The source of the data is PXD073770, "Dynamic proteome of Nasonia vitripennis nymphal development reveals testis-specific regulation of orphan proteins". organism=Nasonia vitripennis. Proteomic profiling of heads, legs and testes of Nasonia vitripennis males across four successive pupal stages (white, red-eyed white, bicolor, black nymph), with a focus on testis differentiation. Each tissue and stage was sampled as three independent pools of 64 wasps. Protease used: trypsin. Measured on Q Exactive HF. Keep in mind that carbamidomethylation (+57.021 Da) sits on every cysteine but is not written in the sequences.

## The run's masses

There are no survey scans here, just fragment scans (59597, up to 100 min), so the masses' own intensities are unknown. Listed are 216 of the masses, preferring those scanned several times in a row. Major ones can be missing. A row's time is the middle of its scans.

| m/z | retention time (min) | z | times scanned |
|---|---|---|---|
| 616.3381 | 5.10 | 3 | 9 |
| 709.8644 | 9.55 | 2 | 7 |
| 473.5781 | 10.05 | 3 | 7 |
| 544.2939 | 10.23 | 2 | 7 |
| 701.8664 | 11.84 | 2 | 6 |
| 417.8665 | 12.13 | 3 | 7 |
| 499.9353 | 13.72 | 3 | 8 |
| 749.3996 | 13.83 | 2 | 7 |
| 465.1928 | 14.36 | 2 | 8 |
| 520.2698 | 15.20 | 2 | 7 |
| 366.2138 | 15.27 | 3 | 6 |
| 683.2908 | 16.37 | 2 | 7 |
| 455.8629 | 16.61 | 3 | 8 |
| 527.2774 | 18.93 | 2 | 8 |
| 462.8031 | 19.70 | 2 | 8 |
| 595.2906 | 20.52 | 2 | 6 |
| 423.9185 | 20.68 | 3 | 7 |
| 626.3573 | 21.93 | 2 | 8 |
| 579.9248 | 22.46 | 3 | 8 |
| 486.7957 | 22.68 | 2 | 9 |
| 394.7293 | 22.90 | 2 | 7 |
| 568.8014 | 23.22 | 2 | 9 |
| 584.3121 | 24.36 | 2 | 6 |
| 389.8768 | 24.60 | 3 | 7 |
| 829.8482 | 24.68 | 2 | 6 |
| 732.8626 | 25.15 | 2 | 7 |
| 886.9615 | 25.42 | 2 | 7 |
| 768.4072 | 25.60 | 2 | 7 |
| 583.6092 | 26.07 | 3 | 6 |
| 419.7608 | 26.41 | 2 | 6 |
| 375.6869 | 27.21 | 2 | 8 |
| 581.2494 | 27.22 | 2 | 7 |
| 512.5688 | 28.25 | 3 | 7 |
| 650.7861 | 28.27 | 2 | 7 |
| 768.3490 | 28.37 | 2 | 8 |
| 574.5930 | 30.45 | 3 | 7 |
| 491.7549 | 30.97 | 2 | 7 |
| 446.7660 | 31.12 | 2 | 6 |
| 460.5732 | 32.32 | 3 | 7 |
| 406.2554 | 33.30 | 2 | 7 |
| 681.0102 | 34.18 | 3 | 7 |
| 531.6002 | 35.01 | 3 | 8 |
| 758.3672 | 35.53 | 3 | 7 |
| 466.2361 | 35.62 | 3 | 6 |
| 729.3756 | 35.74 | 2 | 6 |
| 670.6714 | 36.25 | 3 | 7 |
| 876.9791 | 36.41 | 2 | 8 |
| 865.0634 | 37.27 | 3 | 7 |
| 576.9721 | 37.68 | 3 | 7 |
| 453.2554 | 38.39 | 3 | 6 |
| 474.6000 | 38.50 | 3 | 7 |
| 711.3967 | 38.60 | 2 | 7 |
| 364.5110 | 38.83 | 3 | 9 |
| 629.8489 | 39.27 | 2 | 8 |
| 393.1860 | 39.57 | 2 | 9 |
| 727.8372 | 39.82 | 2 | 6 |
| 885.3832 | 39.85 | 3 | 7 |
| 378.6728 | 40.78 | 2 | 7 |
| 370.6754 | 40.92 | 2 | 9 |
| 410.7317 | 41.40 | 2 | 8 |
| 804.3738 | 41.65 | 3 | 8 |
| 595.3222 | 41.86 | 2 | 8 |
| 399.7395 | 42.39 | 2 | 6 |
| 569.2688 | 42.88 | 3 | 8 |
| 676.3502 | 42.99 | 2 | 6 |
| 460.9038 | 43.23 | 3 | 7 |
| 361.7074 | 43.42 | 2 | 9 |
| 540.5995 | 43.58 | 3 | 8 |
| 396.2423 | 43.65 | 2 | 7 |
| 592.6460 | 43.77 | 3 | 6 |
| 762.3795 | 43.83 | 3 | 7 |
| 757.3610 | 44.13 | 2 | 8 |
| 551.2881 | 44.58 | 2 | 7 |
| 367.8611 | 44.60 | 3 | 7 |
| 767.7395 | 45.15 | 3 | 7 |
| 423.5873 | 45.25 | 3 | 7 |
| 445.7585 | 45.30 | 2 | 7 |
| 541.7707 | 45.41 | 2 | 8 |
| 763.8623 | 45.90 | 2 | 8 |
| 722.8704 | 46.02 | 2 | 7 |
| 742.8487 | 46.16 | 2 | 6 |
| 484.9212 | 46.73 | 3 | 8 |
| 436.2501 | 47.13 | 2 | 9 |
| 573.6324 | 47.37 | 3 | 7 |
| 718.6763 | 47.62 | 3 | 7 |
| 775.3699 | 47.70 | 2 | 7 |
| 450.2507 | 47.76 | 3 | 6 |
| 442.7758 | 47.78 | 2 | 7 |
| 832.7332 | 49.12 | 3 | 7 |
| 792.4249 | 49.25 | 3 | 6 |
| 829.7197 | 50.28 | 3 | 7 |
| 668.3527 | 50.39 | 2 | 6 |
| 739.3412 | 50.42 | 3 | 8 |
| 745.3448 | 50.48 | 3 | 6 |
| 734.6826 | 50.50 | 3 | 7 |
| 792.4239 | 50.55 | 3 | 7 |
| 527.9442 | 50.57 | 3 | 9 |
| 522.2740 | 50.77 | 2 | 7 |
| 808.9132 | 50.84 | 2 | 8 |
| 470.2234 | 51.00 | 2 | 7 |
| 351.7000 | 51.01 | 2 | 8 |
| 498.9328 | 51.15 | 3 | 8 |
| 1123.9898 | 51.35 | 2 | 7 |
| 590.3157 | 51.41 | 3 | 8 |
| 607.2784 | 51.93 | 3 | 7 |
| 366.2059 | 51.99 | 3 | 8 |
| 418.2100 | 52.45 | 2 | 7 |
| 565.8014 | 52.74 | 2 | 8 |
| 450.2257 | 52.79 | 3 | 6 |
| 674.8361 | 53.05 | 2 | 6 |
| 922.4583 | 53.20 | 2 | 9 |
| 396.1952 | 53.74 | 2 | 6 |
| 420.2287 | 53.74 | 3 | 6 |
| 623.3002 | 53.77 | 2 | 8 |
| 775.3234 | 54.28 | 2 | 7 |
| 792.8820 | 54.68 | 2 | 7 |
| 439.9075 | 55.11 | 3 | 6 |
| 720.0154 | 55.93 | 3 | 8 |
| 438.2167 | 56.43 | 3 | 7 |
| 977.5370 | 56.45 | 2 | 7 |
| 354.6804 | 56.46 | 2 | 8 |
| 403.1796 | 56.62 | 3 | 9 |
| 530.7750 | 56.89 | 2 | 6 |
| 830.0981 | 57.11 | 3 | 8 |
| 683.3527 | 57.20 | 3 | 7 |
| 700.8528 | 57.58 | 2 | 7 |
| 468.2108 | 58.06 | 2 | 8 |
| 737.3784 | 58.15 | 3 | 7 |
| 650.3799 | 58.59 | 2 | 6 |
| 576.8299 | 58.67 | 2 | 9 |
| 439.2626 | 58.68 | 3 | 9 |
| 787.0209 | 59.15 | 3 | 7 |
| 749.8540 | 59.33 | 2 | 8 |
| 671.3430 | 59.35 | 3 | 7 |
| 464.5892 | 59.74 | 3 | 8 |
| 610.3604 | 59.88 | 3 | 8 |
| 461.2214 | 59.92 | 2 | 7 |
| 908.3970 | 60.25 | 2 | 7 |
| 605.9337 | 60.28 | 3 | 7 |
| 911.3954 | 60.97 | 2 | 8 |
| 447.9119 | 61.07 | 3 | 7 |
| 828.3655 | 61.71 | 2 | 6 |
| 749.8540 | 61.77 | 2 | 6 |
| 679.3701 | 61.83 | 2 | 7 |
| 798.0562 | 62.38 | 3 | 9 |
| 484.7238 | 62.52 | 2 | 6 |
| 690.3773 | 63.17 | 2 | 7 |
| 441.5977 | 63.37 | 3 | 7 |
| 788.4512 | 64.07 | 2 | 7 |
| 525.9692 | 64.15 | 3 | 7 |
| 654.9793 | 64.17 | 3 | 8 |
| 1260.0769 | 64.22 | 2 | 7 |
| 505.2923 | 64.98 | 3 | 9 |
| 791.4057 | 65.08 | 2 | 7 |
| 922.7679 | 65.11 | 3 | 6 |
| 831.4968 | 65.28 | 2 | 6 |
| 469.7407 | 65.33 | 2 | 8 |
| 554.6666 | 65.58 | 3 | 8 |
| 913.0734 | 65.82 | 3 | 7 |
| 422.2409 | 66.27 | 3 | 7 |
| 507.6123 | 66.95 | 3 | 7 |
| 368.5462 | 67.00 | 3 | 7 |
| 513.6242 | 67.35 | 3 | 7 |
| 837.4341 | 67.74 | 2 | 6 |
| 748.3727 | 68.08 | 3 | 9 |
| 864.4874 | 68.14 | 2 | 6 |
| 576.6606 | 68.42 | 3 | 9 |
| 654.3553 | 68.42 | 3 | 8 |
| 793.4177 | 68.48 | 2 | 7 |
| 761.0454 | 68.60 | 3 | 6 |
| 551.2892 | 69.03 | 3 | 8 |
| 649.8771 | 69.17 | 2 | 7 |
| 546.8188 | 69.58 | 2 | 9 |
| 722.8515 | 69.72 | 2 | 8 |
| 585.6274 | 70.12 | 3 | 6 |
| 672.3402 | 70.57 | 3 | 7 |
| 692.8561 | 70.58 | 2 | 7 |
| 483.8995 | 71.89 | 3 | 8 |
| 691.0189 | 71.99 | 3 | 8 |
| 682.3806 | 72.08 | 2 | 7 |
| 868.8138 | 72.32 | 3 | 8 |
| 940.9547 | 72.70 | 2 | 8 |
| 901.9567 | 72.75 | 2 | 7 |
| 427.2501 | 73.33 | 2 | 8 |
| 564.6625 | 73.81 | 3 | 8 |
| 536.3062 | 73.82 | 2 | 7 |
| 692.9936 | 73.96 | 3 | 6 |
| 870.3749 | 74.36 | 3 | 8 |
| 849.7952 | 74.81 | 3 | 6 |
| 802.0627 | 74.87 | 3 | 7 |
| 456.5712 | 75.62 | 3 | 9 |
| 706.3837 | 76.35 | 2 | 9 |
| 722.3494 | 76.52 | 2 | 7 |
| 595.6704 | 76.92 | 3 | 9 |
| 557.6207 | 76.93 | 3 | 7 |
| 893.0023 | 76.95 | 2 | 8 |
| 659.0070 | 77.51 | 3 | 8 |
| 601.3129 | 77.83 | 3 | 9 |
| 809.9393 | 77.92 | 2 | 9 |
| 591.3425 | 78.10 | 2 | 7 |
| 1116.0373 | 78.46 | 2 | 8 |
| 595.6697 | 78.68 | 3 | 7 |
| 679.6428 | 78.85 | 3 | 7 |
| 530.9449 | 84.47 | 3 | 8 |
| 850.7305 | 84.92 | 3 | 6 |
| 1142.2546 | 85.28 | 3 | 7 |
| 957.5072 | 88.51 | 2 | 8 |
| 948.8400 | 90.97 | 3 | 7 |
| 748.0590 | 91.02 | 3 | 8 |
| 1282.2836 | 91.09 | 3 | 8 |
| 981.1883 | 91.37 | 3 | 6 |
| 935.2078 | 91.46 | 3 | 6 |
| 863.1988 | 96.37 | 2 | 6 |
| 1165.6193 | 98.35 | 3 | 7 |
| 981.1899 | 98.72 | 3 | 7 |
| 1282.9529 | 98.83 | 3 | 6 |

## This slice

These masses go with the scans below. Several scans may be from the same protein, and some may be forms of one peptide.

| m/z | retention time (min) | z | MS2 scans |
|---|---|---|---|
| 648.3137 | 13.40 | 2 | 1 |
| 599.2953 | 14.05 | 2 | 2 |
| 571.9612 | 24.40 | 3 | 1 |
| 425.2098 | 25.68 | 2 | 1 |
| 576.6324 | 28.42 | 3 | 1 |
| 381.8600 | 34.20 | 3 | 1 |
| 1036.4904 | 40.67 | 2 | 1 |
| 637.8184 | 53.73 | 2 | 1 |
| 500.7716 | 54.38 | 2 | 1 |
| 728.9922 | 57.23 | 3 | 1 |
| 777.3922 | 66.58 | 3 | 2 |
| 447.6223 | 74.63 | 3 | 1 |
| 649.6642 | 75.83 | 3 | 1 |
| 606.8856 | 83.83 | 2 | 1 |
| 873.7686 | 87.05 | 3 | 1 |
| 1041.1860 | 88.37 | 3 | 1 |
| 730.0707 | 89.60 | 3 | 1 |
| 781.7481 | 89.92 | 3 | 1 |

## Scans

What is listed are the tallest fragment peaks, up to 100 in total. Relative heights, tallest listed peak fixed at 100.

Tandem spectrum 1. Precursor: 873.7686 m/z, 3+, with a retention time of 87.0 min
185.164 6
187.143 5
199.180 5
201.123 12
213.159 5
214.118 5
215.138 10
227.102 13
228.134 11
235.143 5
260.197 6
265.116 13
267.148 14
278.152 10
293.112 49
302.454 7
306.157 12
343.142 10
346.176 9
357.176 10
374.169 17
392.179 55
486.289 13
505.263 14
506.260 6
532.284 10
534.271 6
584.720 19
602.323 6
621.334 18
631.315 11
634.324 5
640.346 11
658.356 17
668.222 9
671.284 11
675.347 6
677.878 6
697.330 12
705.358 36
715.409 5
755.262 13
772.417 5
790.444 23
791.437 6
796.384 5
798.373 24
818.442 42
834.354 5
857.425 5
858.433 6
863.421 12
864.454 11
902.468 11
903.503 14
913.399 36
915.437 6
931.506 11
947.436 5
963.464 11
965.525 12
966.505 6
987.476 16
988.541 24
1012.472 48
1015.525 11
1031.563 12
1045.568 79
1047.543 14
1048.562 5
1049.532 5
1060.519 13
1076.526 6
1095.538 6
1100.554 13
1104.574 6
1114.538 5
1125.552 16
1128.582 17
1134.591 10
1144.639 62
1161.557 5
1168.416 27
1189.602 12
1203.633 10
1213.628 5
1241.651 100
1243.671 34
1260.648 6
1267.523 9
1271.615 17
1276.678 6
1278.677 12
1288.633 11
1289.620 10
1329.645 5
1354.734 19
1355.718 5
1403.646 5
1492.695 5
Suggested sequence: SKTPMIPEDLTDYIVDTYVEMR with an M+3 precursor (90%)
Protein: DNA replication licensing factor MCM7 (100122006, A0A7M7G6Y0)
Peak assignments:
ion	m/z
y2	306.16
y4	534.27
b6-H2O	640.35
b6	658.36
y5	697.33
y6	798.37
y7	913.40
y8	1012.47
b10-NH3	1095.54
y9	1125.55
y10	1288.63
y11	1403.65

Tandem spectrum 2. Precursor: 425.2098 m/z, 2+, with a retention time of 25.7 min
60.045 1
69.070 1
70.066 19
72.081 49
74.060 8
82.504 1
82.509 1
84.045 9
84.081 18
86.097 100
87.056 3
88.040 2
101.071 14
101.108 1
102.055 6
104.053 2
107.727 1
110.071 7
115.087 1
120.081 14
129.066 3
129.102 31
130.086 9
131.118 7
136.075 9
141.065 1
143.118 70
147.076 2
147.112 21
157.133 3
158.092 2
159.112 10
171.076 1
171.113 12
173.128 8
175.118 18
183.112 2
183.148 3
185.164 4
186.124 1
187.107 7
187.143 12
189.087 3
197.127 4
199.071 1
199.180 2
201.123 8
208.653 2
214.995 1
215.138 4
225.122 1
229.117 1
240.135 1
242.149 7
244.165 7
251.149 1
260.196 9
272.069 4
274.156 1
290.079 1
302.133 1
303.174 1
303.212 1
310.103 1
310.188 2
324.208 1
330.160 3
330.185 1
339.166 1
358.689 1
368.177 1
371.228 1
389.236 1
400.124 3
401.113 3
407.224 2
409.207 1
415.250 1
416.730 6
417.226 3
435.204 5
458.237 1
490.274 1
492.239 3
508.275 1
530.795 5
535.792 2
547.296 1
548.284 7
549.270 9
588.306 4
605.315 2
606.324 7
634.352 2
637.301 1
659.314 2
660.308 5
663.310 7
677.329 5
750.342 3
Suggested sequence: VSDIMER (95%)
Protein: DNA replication licensing factor MCM7 (100122006, A0A7M7G6Y0)
Peak assignments:
ion	m/z
immonium S	60.05
immonium V	72.08
immonium E-H2O	84.05
immonium L/I	86.10
immonium D	88.04
immonium E	102.06
immonium M	104.05
y1-NH3	158.09
a2	159.11
y1	175.12
b2	187.11
b3	302.13
y3	435.20
y4	548.28
y5	663.31
y6	750.34

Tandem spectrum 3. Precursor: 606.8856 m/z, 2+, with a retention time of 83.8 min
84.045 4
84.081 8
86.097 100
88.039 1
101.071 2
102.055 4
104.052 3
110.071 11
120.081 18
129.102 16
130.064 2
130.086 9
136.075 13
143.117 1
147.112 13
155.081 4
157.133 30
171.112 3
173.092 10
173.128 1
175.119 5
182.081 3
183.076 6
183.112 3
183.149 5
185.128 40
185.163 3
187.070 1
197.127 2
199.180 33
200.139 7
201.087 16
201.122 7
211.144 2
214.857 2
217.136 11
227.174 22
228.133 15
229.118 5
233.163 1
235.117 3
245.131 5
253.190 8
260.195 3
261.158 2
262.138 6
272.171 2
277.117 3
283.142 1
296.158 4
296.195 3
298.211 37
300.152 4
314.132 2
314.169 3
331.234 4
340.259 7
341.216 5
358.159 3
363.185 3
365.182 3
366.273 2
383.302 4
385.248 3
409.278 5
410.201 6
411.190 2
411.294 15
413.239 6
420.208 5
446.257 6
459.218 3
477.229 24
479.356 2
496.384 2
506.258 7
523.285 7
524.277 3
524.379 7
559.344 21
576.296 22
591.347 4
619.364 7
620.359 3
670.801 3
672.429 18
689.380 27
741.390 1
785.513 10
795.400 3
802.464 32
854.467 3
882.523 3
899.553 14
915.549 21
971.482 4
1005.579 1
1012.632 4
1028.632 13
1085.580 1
Suggested sequence: ALLLLLVGGTDK (90%)
Protein: DNA replication licensing factor MCM7 (100122006, A0A7M7G6Y0)
Peak assignments:
ion	m/z
immonium K-NH3	84.08
immonium L/I	86.10
immonium D	88.04
y1-H2O	129.10
y1-NH3	130.09
y1	147.11
a2	157.13
b2	185.13
LL-CO internal	199.18
LL internal	227.17
y2	262.14
b3	298.21
LLL internal	340.26
y3	363.19
a4	383.30
b4	411.29
y4	420.21
y5-H2O	459.22
y5	477.23
a5	496.38
b5	524.38
y6	576.30
y7	689.38
y8	802.46
y9	915.55
y10	1028.63
Another precursor seems to contribute: EALNLILDAIK (2+, m/z 606.86): b2 201.09, y2 260.20, b3 314.17, y3 331.23, y4 446.26, y5 559.34, y6 672.43, y7 785.51, y8 899.55, y9 1012.63

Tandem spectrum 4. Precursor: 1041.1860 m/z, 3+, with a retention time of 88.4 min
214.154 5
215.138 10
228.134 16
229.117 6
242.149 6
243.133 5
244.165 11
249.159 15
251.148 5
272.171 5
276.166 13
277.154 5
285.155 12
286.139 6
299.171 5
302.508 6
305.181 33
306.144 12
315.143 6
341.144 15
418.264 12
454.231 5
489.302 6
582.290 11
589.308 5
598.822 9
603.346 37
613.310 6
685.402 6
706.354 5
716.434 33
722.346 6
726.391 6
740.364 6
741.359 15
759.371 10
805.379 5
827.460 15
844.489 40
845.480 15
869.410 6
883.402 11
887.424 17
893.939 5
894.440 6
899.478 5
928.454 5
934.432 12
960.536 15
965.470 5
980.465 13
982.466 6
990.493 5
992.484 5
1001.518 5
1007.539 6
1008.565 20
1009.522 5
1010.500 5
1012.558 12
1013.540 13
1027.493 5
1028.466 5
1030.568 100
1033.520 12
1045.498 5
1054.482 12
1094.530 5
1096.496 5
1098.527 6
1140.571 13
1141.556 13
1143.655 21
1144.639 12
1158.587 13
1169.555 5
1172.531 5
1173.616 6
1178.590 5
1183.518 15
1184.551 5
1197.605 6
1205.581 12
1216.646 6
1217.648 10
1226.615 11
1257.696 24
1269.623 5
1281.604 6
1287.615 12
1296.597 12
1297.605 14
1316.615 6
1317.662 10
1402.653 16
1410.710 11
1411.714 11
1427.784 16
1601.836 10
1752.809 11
Suggested sequence: GFTPDQIQGTIEDYEGLNIWQINAIGTK (99%)
Protein: DNA replication licensing factor MCM7 (100122006, A0A7M7G6Y0)
Peak assignments:
ion	m/z
QI-CO internal	214.15
TI internal	215.14
LN internal	228.13
QI internal	242.15
IE internal	243.13
GLN internal	285.16
IQG internal	299.17
y3	305.18
b3	306.14
WQ internal	315.14
PDQ internal	341.14
y4	418.26
PDQI internal	454.23
y5	489.30
PDQIQ internal	582.29
y6	603.35
y7	716.43
b7-H2O	741.36
b7	759.37
y8-NH3	827.46
y8	844.49
b8-H2O	869.41
b8	887.42
y9-H2O	1012.56
y9-NH3	1013.54
b10-H2O	1027.49
b10-NH3	1028.47
y9	1030.57
b10	1045.50
b11-H2O	1140.57
b11-NH3	1141.56
y10	1143.66
b11	1158.59
y11	1257.70
b12-H2O	1269.62
b12	1287.62
b13	1402.65
y13	1427.78

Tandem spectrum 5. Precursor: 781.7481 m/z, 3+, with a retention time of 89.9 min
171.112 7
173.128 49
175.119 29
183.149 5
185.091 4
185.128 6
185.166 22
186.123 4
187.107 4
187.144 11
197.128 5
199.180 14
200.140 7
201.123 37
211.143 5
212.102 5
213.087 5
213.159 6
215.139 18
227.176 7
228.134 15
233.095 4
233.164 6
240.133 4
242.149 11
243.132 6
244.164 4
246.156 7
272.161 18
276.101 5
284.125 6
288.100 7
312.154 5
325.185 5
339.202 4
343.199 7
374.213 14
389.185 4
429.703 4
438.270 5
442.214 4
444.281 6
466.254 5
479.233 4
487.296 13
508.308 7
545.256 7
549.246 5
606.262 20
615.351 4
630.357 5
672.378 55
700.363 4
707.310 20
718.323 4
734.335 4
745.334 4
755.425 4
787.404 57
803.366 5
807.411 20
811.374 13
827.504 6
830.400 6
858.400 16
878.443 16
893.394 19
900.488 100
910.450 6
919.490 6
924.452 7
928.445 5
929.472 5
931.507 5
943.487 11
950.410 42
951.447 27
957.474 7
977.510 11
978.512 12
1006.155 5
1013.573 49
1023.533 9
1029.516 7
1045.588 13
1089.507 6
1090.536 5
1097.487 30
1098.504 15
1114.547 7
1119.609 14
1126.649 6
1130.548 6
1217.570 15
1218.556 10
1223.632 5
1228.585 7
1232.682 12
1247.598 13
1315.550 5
Suggested sequence: TVAALEDELM(+15.99)QLILDGQIQAR (99%)
Protein: PCI domain-containing protein (A0A7M7M1Y4)
Peak assignments:
ion	m/z
VA internal	171.11
a2	173.13
y1	175.12
AL internal	185.13
LI-CO internal	199.18
b2	201.12
LE-CO internal	215.14
LI internal	227.18
QL internal	242.15
LE internal	243.13
a3	244.16
y2	246.16
b3	272.16
M(+15.99)Q internal	276.10
b4-H2O	325.19
b4	343.20
y3	374.21
LM(+15.99)Q internal	389.19
b5-H2O	438.27
y4	487.30
y5	615.35
y6	672.38
y7	787.40
b8-H2O	811.37
y8	900.49
y9	1013.57
b10	1089.51
y10	1126.65
b11	1217.57

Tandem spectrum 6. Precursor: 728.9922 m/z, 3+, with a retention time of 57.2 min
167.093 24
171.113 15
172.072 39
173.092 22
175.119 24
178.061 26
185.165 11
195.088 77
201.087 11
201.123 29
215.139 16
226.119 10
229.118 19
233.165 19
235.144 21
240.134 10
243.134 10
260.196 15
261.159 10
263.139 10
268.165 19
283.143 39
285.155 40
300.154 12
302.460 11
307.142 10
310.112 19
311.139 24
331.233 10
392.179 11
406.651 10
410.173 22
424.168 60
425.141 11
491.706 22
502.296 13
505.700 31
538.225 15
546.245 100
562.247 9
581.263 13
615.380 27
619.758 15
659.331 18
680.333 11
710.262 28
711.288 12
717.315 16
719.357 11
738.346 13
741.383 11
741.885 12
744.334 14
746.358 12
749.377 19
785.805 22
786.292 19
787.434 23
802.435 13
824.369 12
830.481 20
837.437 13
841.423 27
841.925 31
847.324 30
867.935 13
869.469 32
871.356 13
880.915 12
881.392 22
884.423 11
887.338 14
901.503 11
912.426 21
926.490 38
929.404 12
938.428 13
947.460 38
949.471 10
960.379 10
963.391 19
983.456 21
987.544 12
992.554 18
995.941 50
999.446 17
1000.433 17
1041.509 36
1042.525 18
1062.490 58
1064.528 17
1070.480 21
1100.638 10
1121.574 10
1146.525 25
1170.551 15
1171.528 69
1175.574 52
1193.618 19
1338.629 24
Suggested sequence: GHDDLGDHYLDCGDLGNALK (99%)
Protein: PCI domain-containing protein (A0A7M7M1Y4)
Peak assignments:
ion	m/z
a2	167.09
b2	195.09
y2	260.20
b3	310.11
y3	331.23
YLD internal	392.18
b8(2+)	424.17
b4	425.14
y5	502.30
b9(2+)	505.70
b5	538.23
b10(2+)	562.25
y6	615.38
b11(2+)	619.76
b7	710.26
y13(2+)	738.35
b14(2+)	785.81
y8	787.43
y15(2+)	824.37
b8	847.32
y16(2+)	880.92
y17(2+)	938.43
y9	947.46
b18(2+)	963.39
y18(2+)	995.94
y10	1062.49
y11	1175.57
y12	1338.63
Another precursor seems to contribute: NGITADNIESMYK (2+, m/z 728.34): b2 172.07, b3 285.16, y8 999.45, y9 1070.48, y10 1171.53

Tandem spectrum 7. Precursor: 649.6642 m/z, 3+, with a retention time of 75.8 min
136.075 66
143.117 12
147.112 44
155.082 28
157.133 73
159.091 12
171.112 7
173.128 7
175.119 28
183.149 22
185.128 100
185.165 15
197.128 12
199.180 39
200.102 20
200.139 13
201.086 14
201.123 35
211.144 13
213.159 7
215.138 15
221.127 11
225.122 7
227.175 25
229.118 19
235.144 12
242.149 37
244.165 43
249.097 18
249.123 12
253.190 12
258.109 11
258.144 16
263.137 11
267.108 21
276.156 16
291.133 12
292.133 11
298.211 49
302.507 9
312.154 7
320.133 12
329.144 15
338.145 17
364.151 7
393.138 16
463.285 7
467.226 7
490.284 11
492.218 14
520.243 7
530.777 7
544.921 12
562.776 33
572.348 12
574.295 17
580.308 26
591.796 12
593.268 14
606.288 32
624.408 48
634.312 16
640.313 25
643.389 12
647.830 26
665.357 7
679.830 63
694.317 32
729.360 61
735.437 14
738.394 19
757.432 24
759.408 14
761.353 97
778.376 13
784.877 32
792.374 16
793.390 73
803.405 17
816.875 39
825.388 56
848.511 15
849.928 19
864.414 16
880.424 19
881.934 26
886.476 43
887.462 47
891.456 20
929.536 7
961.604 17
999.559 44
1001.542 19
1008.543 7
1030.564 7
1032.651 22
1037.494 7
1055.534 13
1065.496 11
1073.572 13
Suggested sequence: ALIQYFSPYLSADM(+15.99)RR (90%)
Protein: PCI domain-containing protein (A0A7M7M1Y4)
Peak assignments:
ion	m/z
immonium Y	136.08
a2	157.13
y1	175.12
b2	185.13
b3	298.21
y9-CH4SO(2+)	530.78
y9(2+)	562.78
y10-CH4SO(2+)	574.30
y10(2+)	606.29
y11-CH4SO(2+)	647.83
y11(2+)	679.83
y12-CH4SO(2+)	729.36
y12(2+)	761.35
y13-CH4SO(2+)	793.39
y13-NH3(2+)	816.88
y13(2+)	825.39
y14-CH4SO(2+)	849.93
y14(2+)	881.93
Another precursor seems to contribute: THEVIPDVIDTVPPAIVK (3+, m/z 648.37): y1 147.11, b4 467.23, b5 580.31, y6 624.41, b8 891.46

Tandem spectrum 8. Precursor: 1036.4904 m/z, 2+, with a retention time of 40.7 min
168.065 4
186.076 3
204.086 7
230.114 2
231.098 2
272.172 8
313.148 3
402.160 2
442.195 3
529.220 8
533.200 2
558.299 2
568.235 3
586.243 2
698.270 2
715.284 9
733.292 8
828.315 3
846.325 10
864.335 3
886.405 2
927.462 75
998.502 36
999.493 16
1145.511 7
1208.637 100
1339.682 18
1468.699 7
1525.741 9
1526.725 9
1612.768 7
Suggested sequence: ETTQSGEMPIAPGNTSQAPR (99%)
Protein: PCI domain-containing protein (A0A7M7M1Y4)
Peak assignments:
ion	m/z
TQ internal	230.11
b2	231.10
y2	272.17
QSGE internal	402.16
b4-H2O	442.20
b5-H2O	529.22
y5	558.30
b6-H2O	586.24
b7-H2O	715.28
b7	733.29
b8-H2O	846.33
b8	864.34
y9	927.46
y10	998.50
b11	1145.51
y12	1208.64
y13	1339.68
y15	1525.74
y16	1612.77

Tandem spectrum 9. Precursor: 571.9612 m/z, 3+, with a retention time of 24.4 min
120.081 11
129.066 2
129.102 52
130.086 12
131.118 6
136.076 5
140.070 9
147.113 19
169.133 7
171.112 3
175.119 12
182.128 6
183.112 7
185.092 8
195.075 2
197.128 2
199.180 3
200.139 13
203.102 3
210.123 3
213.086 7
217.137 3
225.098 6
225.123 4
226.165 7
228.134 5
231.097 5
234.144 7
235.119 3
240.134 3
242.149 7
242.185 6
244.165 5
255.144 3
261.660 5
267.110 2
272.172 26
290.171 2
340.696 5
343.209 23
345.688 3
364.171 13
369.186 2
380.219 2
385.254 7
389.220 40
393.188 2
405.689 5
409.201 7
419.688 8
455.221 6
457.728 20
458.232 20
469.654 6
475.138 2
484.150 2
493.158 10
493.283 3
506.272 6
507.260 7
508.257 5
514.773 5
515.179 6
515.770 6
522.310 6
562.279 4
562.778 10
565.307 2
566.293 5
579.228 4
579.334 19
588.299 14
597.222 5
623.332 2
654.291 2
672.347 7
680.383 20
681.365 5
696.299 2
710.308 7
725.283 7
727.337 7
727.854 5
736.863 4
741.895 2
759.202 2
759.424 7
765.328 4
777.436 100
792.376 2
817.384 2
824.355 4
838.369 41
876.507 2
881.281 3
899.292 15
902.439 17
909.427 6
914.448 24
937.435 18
Suggested sequence: IQEHSDQVPTGHIPR (99%)
Protein: DNA replication licensing factor MCM7 (100122006, A0A7M7G6Y0)
Peak assignments:
ion	m/z
VP-CO internal	169.13
y1	175.12
VP internal	197.13
QV-CO internal	200.14
HS internal	225.10
b2-NH3	225.12
QV internal	228.13
b2	242.15
y2-NH3	255.14
y4(2+)	261.66
EH internal	267.11
y2	272.17
y5(2+)	290.17
y6(2+)	340.70
y7-H2O(2+)	380.22
y3	385.25
y7(2+)	389.22
PTGH internal	393.19
b7(2+)	419.69
PTGHI internal	506.27
b4	508.26
y4	522.31
y5	579.33
y12(2+)	672.35
y6	680.38
b6	710.31
y13-H2O(2+)	727.85
y13(2+)	736.86
y7-H2O	759.42
y7	777.44
y14-NH3(2+)	792.38
b7	838.37
y8	876.51
b8	937.44

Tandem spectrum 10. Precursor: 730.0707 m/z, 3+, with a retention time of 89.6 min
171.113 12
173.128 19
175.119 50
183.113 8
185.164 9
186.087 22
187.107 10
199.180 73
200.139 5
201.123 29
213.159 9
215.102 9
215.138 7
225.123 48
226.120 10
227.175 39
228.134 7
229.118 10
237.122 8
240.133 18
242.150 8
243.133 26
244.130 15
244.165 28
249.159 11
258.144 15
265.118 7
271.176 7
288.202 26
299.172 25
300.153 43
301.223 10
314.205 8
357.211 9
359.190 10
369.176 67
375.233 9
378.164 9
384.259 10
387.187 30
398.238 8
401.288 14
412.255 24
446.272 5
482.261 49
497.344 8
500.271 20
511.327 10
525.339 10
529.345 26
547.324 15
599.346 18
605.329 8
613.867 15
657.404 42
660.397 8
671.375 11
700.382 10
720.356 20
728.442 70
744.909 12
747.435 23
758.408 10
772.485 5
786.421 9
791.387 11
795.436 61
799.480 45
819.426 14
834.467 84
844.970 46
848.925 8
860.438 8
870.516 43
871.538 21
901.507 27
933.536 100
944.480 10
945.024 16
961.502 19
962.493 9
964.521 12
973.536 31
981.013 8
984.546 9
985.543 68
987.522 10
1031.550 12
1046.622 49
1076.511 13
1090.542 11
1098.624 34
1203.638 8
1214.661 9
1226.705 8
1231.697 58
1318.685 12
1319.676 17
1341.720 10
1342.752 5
Suggested sequence: (+42.01)-SLGSLVTFDKLDAAAQQLIR (99%)
Protein: Cytidine deaminase (A0A7M7IQ35)
Peak assignments:
ion	m/z
LG internal	171.11
SL-CO internal	173.13
y1	175.12
SL-H2O internal	183.11
LV-CO internal	185.16
LI-CO internal	199.18
SL internal	201.12
LV internal	213.16
a2	215.14
b2-H2O	225.12
LI internal	227.18
LD internal	229.12
LGS-H2O internal	240.13
QL internal	242.15
b2	243.13
DK internal	244.13
LGS internal	258.14
y2-NH3	271.18
y2	288.20
b3	300.15
LVT internal	314.21
DKL internal	357.21
a4	359.19
b4-H2O	369.18
y3-NH3	384.26
b4	387.19
y3	401.29
b5-H2O	482.26
b5	500.27
y4	529.35
b6	599.35
y11(2+)	613.87
y5	657.40
y12(2+)	671.38
b7	700.38
y6	728.44
y13(2+)	744.91
y14-H2O(2+)	786.42
y14(2+)	795.44
y7	799.48
y15(2+)	844.97
y8	870.52
y16(2+)	901.51
b9-H2O	944.48
y17(2+)	945.02
b9	962.49
y18-H2O(2+)	964.52
y18(2+)	973.54
y9	985.54
y10	1098.62
y11	1226.71
b12	1318.69

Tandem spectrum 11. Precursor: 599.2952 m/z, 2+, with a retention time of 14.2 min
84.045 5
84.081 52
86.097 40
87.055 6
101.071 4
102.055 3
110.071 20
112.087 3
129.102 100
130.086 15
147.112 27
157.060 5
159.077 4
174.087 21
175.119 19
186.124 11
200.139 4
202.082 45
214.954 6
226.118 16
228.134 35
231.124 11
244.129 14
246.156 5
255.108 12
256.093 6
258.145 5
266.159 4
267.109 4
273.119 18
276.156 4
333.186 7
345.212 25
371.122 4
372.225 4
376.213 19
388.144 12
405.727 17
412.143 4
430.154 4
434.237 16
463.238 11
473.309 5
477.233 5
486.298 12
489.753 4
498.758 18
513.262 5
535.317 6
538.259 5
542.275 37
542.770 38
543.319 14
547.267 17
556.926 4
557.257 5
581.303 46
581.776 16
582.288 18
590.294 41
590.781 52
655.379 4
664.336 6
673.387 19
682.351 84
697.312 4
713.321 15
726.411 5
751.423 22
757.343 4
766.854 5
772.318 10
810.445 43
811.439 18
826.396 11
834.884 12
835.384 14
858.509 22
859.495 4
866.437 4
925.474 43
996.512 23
Suggested sequence: NSADKTFTSAR (99%)
Protein: DNA replication licensing factor MCM7 (100122006, A0A7M7G6Y0)
Peak assignments:
ion	m/z
immonium K-NH3	84.08
a1	87.06
immonium R-NH3	112.09
SA internal	159.08
a2	174.09
y1	175.12
b2	202.08
DK internal	244.13
y2	246.16
b3-H2O	255.11
b3-NH3	256.09
b3	273.12
y3	333.19
b4-NH3	371.12
b4	388.14
y7(2+)	405.73
y4	434.24
y8(2+)	463.24
y9-H2O(2+)	489.75
y9(2+)	498.76
y10(2+)	542.28
y5	581.30
prec-H2O(2+)	590.29
prec-NH3(2+)	590.78
y6-H2O	664.34
y6	682.35
y7	810.45
y8	925.47
y9	996.51

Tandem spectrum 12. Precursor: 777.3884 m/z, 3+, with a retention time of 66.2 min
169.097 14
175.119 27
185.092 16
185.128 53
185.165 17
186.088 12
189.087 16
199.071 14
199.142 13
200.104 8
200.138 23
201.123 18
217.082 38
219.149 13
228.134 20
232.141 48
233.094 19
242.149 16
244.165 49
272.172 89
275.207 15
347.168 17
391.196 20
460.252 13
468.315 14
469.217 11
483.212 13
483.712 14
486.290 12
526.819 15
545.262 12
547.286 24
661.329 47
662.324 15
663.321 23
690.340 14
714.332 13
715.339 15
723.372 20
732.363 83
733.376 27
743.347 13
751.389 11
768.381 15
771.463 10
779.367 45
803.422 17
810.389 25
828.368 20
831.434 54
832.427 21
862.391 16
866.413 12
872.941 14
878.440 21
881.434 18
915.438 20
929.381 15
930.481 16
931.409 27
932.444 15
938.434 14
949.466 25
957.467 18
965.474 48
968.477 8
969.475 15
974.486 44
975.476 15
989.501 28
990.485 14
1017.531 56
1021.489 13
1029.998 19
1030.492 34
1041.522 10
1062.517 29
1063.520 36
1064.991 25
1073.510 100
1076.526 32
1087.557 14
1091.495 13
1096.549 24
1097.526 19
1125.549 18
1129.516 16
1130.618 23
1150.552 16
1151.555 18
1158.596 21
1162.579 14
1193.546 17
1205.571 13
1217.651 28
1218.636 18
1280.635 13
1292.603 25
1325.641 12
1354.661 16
Suggested sequence: AISEGQQDFHSISVVANSIDGR (90%)
Protein: Cytidine deaminase (A0A7M7IQ35)
Peak assignments:
ion	m/z
y1	175.12
b2	185.13
y2	232.14
a3	244.17
y3	347.17
y4	460.25
y5	547.29
y6	661.33
y7-NH3	715.34
y7	732.36
y14(2+)	751.39
y8	831.43
y16(2+)	872.94
y18(2+)	965.47
y10	1017.53
y19-NH3(2+)	1021.49
y19(2+)	1030.00
y19(2+)+i	1030.49
y20-NH3(2+)	1064.99
y20(2+)	1073.51
y11	1130.62
y12	1217.65

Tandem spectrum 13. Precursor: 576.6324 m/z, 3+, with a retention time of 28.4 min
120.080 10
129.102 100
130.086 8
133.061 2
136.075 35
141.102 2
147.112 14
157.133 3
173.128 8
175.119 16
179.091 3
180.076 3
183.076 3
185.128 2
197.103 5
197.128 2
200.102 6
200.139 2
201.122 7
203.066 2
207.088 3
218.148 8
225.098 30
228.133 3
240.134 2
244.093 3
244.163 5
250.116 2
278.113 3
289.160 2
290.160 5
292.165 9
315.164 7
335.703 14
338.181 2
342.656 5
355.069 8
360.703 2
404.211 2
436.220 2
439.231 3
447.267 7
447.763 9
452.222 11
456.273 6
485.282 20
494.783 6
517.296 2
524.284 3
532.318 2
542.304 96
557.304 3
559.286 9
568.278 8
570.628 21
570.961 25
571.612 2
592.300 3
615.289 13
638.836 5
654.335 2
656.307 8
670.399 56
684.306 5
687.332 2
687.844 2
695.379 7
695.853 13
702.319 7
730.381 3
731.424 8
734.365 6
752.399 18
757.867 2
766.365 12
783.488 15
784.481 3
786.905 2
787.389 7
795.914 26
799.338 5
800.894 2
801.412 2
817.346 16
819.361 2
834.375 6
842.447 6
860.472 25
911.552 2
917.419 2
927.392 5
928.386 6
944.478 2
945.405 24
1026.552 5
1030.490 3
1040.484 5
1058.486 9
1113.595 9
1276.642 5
Suggested sequence: HSINYSDQIKGPVNR (99%)
Protein: DNA replication licensing factor MCM7 (100122006, A0A7M7G6Y0)
Peak assignments:
ion	m/z
immonium Y	136.08
SI-CO internal	173.13
y1	175.12
a2	197.10
PV internal	197.13
IN-CO internal	200.14
SI internal	201.12
SD internal	203.07
b2-H2O	207.09
b2	225.10
IN internal	228.13
DQ internal	244.09
NY-CO internal	250.12
NY internal	278.11
y2	289.16
SIN internal	315.16
y6(2+)	335.70
b3	338.18
b6-H2O(2+)	342.66
y8-NH3(2+)	447.76
b4	452.22
y8(2+)	456.27
y4	485.28
y5	542.30
y10(2+)	557.30
prec-H2O(3+)	570.63
prec-NH3(3+)	570.96
b5	615.29
y11(2+)	638.84
y6	670.40
b6-H2O	684.31
y12(2+)	695.85
b6	702.32
y13(2+)	752.40
y7	783.49
y14-H2O(2+)	786.91
y14(2+)	795.91
b7-H2O	799.34
b7	817.35
b8-H2O	927.39
b8-NH3	928.39
b8	945.41
a9	1030.49
b9-H2O	1040.48
b9	1058.49
y10	1113.60
Another precursor seems to contribute: YKETLLGEAK (2+, m/z 576.32): y1 147.11, y2 218.15, b2 292.17, y4 404.21, y5 517.30, y7 731.42, y8 860.47

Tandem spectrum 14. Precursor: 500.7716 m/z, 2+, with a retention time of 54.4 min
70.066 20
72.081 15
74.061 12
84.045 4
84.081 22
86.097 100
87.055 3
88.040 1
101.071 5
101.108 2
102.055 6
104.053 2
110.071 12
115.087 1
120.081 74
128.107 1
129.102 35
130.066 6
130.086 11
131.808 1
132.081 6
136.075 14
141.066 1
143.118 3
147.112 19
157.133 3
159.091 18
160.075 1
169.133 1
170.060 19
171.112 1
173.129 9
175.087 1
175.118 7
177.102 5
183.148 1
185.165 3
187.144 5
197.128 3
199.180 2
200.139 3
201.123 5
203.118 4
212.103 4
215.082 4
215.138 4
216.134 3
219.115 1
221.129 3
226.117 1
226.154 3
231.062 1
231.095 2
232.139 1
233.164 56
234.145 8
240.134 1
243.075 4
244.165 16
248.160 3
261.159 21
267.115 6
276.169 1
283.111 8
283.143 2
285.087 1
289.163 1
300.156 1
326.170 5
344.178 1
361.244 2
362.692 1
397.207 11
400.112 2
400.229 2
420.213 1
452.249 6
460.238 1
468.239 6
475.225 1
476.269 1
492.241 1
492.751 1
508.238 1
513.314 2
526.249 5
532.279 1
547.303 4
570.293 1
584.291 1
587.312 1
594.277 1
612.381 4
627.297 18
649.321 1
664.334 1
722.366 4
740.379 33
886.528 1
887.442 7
Suggested sequence: LFLTEYSK (99%)
Protein: DNA replication licensing factor MCM7 (100122006, A0A7M7G6Y0)
Peak assignments:
ion	m/z
immonium T	74.06
immonium E-H2O	84.05
immonium K-NH3	84.08
immonium L/I	86.10
immonium K	101.11
immonium E	102.06
immonium F	120.08
y1-H2O	129.10
y1-NH3	130.09
immonium Y	136.08
y1	147.11
LT-CO internal	187.14
LT-H2O internal	197.13
LT internal	215.14
y2-H2O	216.13
TE internal	231.10
a2	233.16
y2	234.15
b2	261.16
LTE-H2O internal	326.17
LTE internal	344.18
y3	397.21
y4-H2O	508.24
y4	526.25
y5	627.30
y6-H2O	722.37
y6	740.38
y7	887.44

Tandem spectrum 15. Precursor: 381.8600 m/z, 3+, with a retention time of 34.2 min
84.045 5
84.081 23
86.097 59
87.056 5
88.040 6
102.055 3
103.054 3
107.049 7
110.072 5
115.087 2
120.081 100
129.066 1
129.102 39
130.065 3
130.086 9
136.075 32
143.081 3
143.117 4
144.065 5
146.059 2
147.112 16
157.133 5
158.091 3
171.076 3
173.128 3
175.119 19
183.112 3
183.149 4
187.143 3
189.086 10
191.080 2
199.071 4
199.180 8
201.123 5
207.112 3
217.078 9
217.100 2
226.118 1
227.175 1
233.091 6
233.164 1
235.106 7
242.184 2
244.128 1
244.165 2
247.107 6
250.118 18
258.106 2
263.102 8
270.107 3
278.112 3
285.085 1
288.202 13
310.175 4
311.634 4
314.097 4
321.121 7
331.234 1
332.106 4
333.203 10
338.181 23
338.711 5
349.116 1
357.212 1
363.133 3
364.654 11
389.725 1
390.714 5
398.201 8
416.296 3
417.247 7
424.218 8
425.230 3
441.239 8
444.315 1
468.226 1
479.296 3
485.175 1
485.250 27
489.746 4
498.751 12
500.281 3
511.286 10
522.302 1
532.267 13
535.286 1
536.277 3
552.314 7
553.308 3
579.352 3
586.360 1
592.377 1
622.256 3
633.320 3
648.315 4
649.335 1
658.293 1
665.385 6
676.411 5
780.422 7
Suggested sequence: FDTDLKNYK (99%)
Protein: PCI domain-containing protein (A0A7M7M1Y4)
Peak assignments:
ion	m/z
immonium K-NH3	84.08
immonium L/I	86.10
immonium N	87.06
immonium D	88.04
immonium F	120.08
y1-H2O	129.10
y1-NH3	130.09
immonium Y	136.08
y1	147.11
a2	235.11
LK internal	242.18
NY-CO internal	250.12
b2	263.10
NY internal	278.11
y2	310.18
DTD-H2O internal	314.10
DTD internal	332.11
y5(2+)	333.20
DLK internal	357.21
y6(2+)	390.71
y3	424.22
y7(2+)	441.24
y8-H2O(2+)	489.75
y8(2+)	498.75
y4-NH3	535.29
y4	552.31
y6	780.42

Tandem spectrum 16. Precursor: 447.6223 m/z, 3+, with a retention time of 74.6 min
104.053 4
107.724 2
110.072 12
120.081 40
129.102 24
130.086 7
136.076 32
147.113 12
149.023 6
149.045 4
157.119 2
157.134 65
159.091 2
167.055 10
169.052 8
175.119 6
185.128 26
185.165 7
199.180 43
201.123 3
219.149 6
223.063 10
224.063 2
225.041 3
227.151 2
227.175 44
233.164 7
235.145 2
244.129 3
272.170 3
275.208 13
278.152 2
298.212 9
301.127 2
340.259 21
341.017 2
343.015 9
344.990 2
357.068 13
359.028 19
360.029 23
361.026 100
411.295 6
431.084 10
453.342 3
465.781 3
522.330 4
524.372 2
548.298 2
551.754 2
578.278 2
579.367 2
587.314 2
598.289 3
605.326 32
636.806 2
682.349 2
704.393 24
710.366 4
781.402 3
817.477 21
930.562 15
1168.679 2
Compared with scan 3, the neutral mass is about 128.09 Da heavier. The peaks in common include scan 3's b2, b3, b4 and y1. Moved by the same mass: that scan's y4 to 548.30 (y5 here), y5 to 605.33 (y6 here), y6 to 704.39 (y7 here), y7 to 817.48 (y8 here), y8 to 930.56 (y9 here).
Suggested sequence: ALLLLLVGGTDKK (99%)
Protein: DNA replication licensing factor MCM7 (100122006, A0A7M7G6Y0)
Peak assignments:
ion	m/z
y1-H2O	129.10
y1-NH3	130.09
y1	147.11
a2	157.13
b2	185.13
y2	275.21
b3	298.21
LLL internal	340.26
b4	411.30
LLLL internal	453.34
y9(2+)	465.78
y10(2+)	522.33
y5	548.30
y6-H2O	587.31
y6	605.33
y7	704.39
y8	817.48
y9	930.56

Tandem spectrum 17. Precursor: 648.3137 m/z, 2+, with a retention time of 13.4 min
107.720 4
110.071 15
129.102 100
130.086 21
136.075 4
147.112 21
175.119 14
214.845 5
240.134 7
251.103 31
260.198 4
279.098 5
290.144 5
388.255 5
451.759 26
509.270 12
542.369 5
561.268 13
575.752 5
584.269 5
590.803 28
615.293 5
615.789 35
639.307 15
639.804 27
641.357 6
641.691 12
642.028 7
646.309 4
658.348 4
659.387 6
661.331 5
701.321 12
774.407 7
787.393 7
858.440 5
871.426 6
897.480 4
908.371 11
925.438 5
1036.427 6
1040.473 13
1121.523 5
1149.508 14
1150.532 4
Suggested sequence: DYDKDRDQLK (99%)
Protein: DNA replication licensing factor MCM7 (100122006, A0A7M7G6Y0)
Peak assignments:
ion	m/z
y1-H2O	129.10
y1-NH3	130.09
immonium Y	136.08
y1	147.11
a2	251.10
y2	260.20
b2	279.10
y3	388.26
y7(2+)	451.76
y8(2+)	509.27
y9(2+)	590.80
prec-H2O(2+)	639.31
prec-NH3(2+)	639.80
y5	659.39
y6	774.41
b7	908.37
b8	1036.43
a9	1121.52
b9	1149.51

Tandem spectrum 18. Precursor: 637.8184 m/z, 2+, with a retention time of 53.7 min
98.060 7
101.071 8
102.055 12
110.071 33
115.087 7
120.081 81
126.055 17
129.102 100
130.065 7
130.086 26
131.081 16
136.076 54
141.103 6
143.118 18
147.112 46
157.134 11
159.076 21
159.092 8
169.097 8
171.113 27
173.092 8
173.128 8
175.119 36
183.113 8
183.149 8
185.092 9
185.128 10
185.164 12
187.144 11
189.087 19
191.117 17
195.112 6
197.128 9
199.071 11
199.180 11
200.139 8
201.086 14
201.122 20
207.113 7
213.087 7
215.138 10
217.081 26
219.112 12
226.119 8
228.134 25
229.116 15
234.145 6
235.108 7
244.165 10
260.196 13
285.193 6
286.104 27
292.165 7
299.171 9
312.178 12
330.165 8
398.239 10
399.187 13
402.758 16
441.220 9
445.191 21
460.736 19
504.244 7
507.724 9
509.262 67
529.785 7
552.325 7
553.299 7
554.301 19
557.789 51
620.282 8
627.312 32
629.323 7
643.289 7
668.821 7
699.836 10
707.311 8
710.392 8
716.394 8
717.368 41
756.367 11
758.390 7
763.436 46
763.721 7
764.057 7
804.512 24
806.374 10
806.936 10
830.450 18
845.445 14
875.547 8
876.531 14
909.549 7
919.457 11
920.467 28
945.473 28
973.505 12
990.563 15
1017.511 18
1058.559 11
Suggested sequence: DTLDIYIEHR (90%)
Protein: DNA replication licensing factor MCM7 (100122006, A0A7M7G6Y0)
Peak assignments:
ion	m/z
immonium E	102.06
immonium H	110.07
immonium Y	136.08
y1	175.12
a2	189.09
b2-H2O	199.07
b2	217.08
y2	312.18
b3	330.17
y3	441.22
b4	445.19
y8(2+)	529.79
y4	554.30
y5	717.37
y6	830.45
y7	945.47
y8	1058.56

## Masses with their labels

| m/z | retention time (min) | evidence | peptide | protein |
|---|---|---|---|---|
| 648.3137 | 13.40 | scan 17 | DYDKDRDQLK | DNA replication licensing factor MCM7 (A0A7M7G6Y0) |
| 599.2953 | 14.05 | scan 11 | NSADKTFTSAR | DNA replication licensing factor MCM7 (A0A7M7G6Y0) |
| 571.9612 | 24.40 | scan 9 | IQEHSDQVPTGHIPR | DNA replication licensing factor MCM7 (A0A7M7G6Y0) |
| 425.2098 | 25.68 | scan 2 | VSDIMER | DNA replication licensing factor MCM7 (A0A7M7G6Y0) |
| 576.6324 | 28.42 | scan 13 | HSINYSDQIKGPVNR | DNA replication licensing factor MCM7 (A0A7M7G6Y0) |
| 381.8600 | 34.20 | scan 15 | FDTDLKNYK | PCI domain-containing protein (A0A7M7M1Y4) |
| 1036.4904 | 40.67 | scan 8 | ETTQSGEMPIAPGNTSQAPR | PCI domain-containing protein (A0A7M7M1Y4) |
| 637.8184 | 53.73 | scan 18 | DTLDIYIEHR | DNA replication licensing factor MCM7 (A0A7M7G6Y0) |
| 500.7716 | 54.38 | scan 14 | LFLTEYSK | DNA replication licensing factor MCM7 (A0A7M7G6Y0) |
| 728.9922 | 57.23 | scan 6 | GHDDLGDHYLDCGDLGNALK | PCI domain-containing protein (A0A7M7M1Y4) |
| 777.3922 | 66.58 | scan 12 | AISEGQQDFHSISVVANSIDGR | Cytidine deaminase (A0A7M7IQ35) |
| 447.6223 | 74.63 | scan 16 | ALLLLLVGGTDKK | DNA replication licensing factor MCM7 (A0A7M7G6Y0) |
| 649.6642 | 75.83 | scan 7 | ALIQYFSPYLSADM(+15.99)RR | PCI domain-containing protein (A0A7M7M1Y4) |
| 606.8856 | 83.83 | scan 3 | ALLLLLVGGTDK | DNA replication licensing factor MCM7 (A0A7M7G6Y0) |
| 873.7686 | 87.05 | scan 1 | SKTPMIPEDLTDYIVDTYVEMR with an M+3 precursor | DNA replication licensing factor MCM7 (A0A7M7G6Y0) |
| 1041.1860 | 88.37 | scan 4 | GFTPDQIQGTIEDYEGLNIWQINAIGTK | DNA replication licensing factor MCM7 (A0A7M7G6Y0) |
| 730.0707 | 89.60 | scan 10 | (+42.01)-SLGSLVTFDKLDAAAQQLIR | Cytidine deaminase (A0A7M7IQ35) |
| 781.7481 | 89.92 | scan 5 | TVAALEDELM(+15.99)QLILDGQIQAR | PCI domain-containing protein (A0A7M7M1Y4) |

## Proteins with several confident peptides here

- Scans 1, 2, 3, 4, 9, 11, 13, 14, 16, 17 and 18: 11 peptides of DNA replication licensing factor MCM7 (100122006, A0A7M7G6Y0). These scans cover residues 8-25, 101-110, 241-255, 358-370, 573-594, 599-609, 647-661, 685-691 and 696-723 of its 727 residues.
- Scans 5, 6, 7, 8 and 15: 5 peptides of PCI domain-containing protein (A0A7M7M1Y4). These scans cover residues 136-144, 155-174, 362-377, 385-405 and 461-480 of its 481 residues.
- Scans 10 and 12: 2 peptides of Cytidine deaminase (A0A7M7IQ35). These scans cover residues 2-21 and 75-96 of its 153 residues.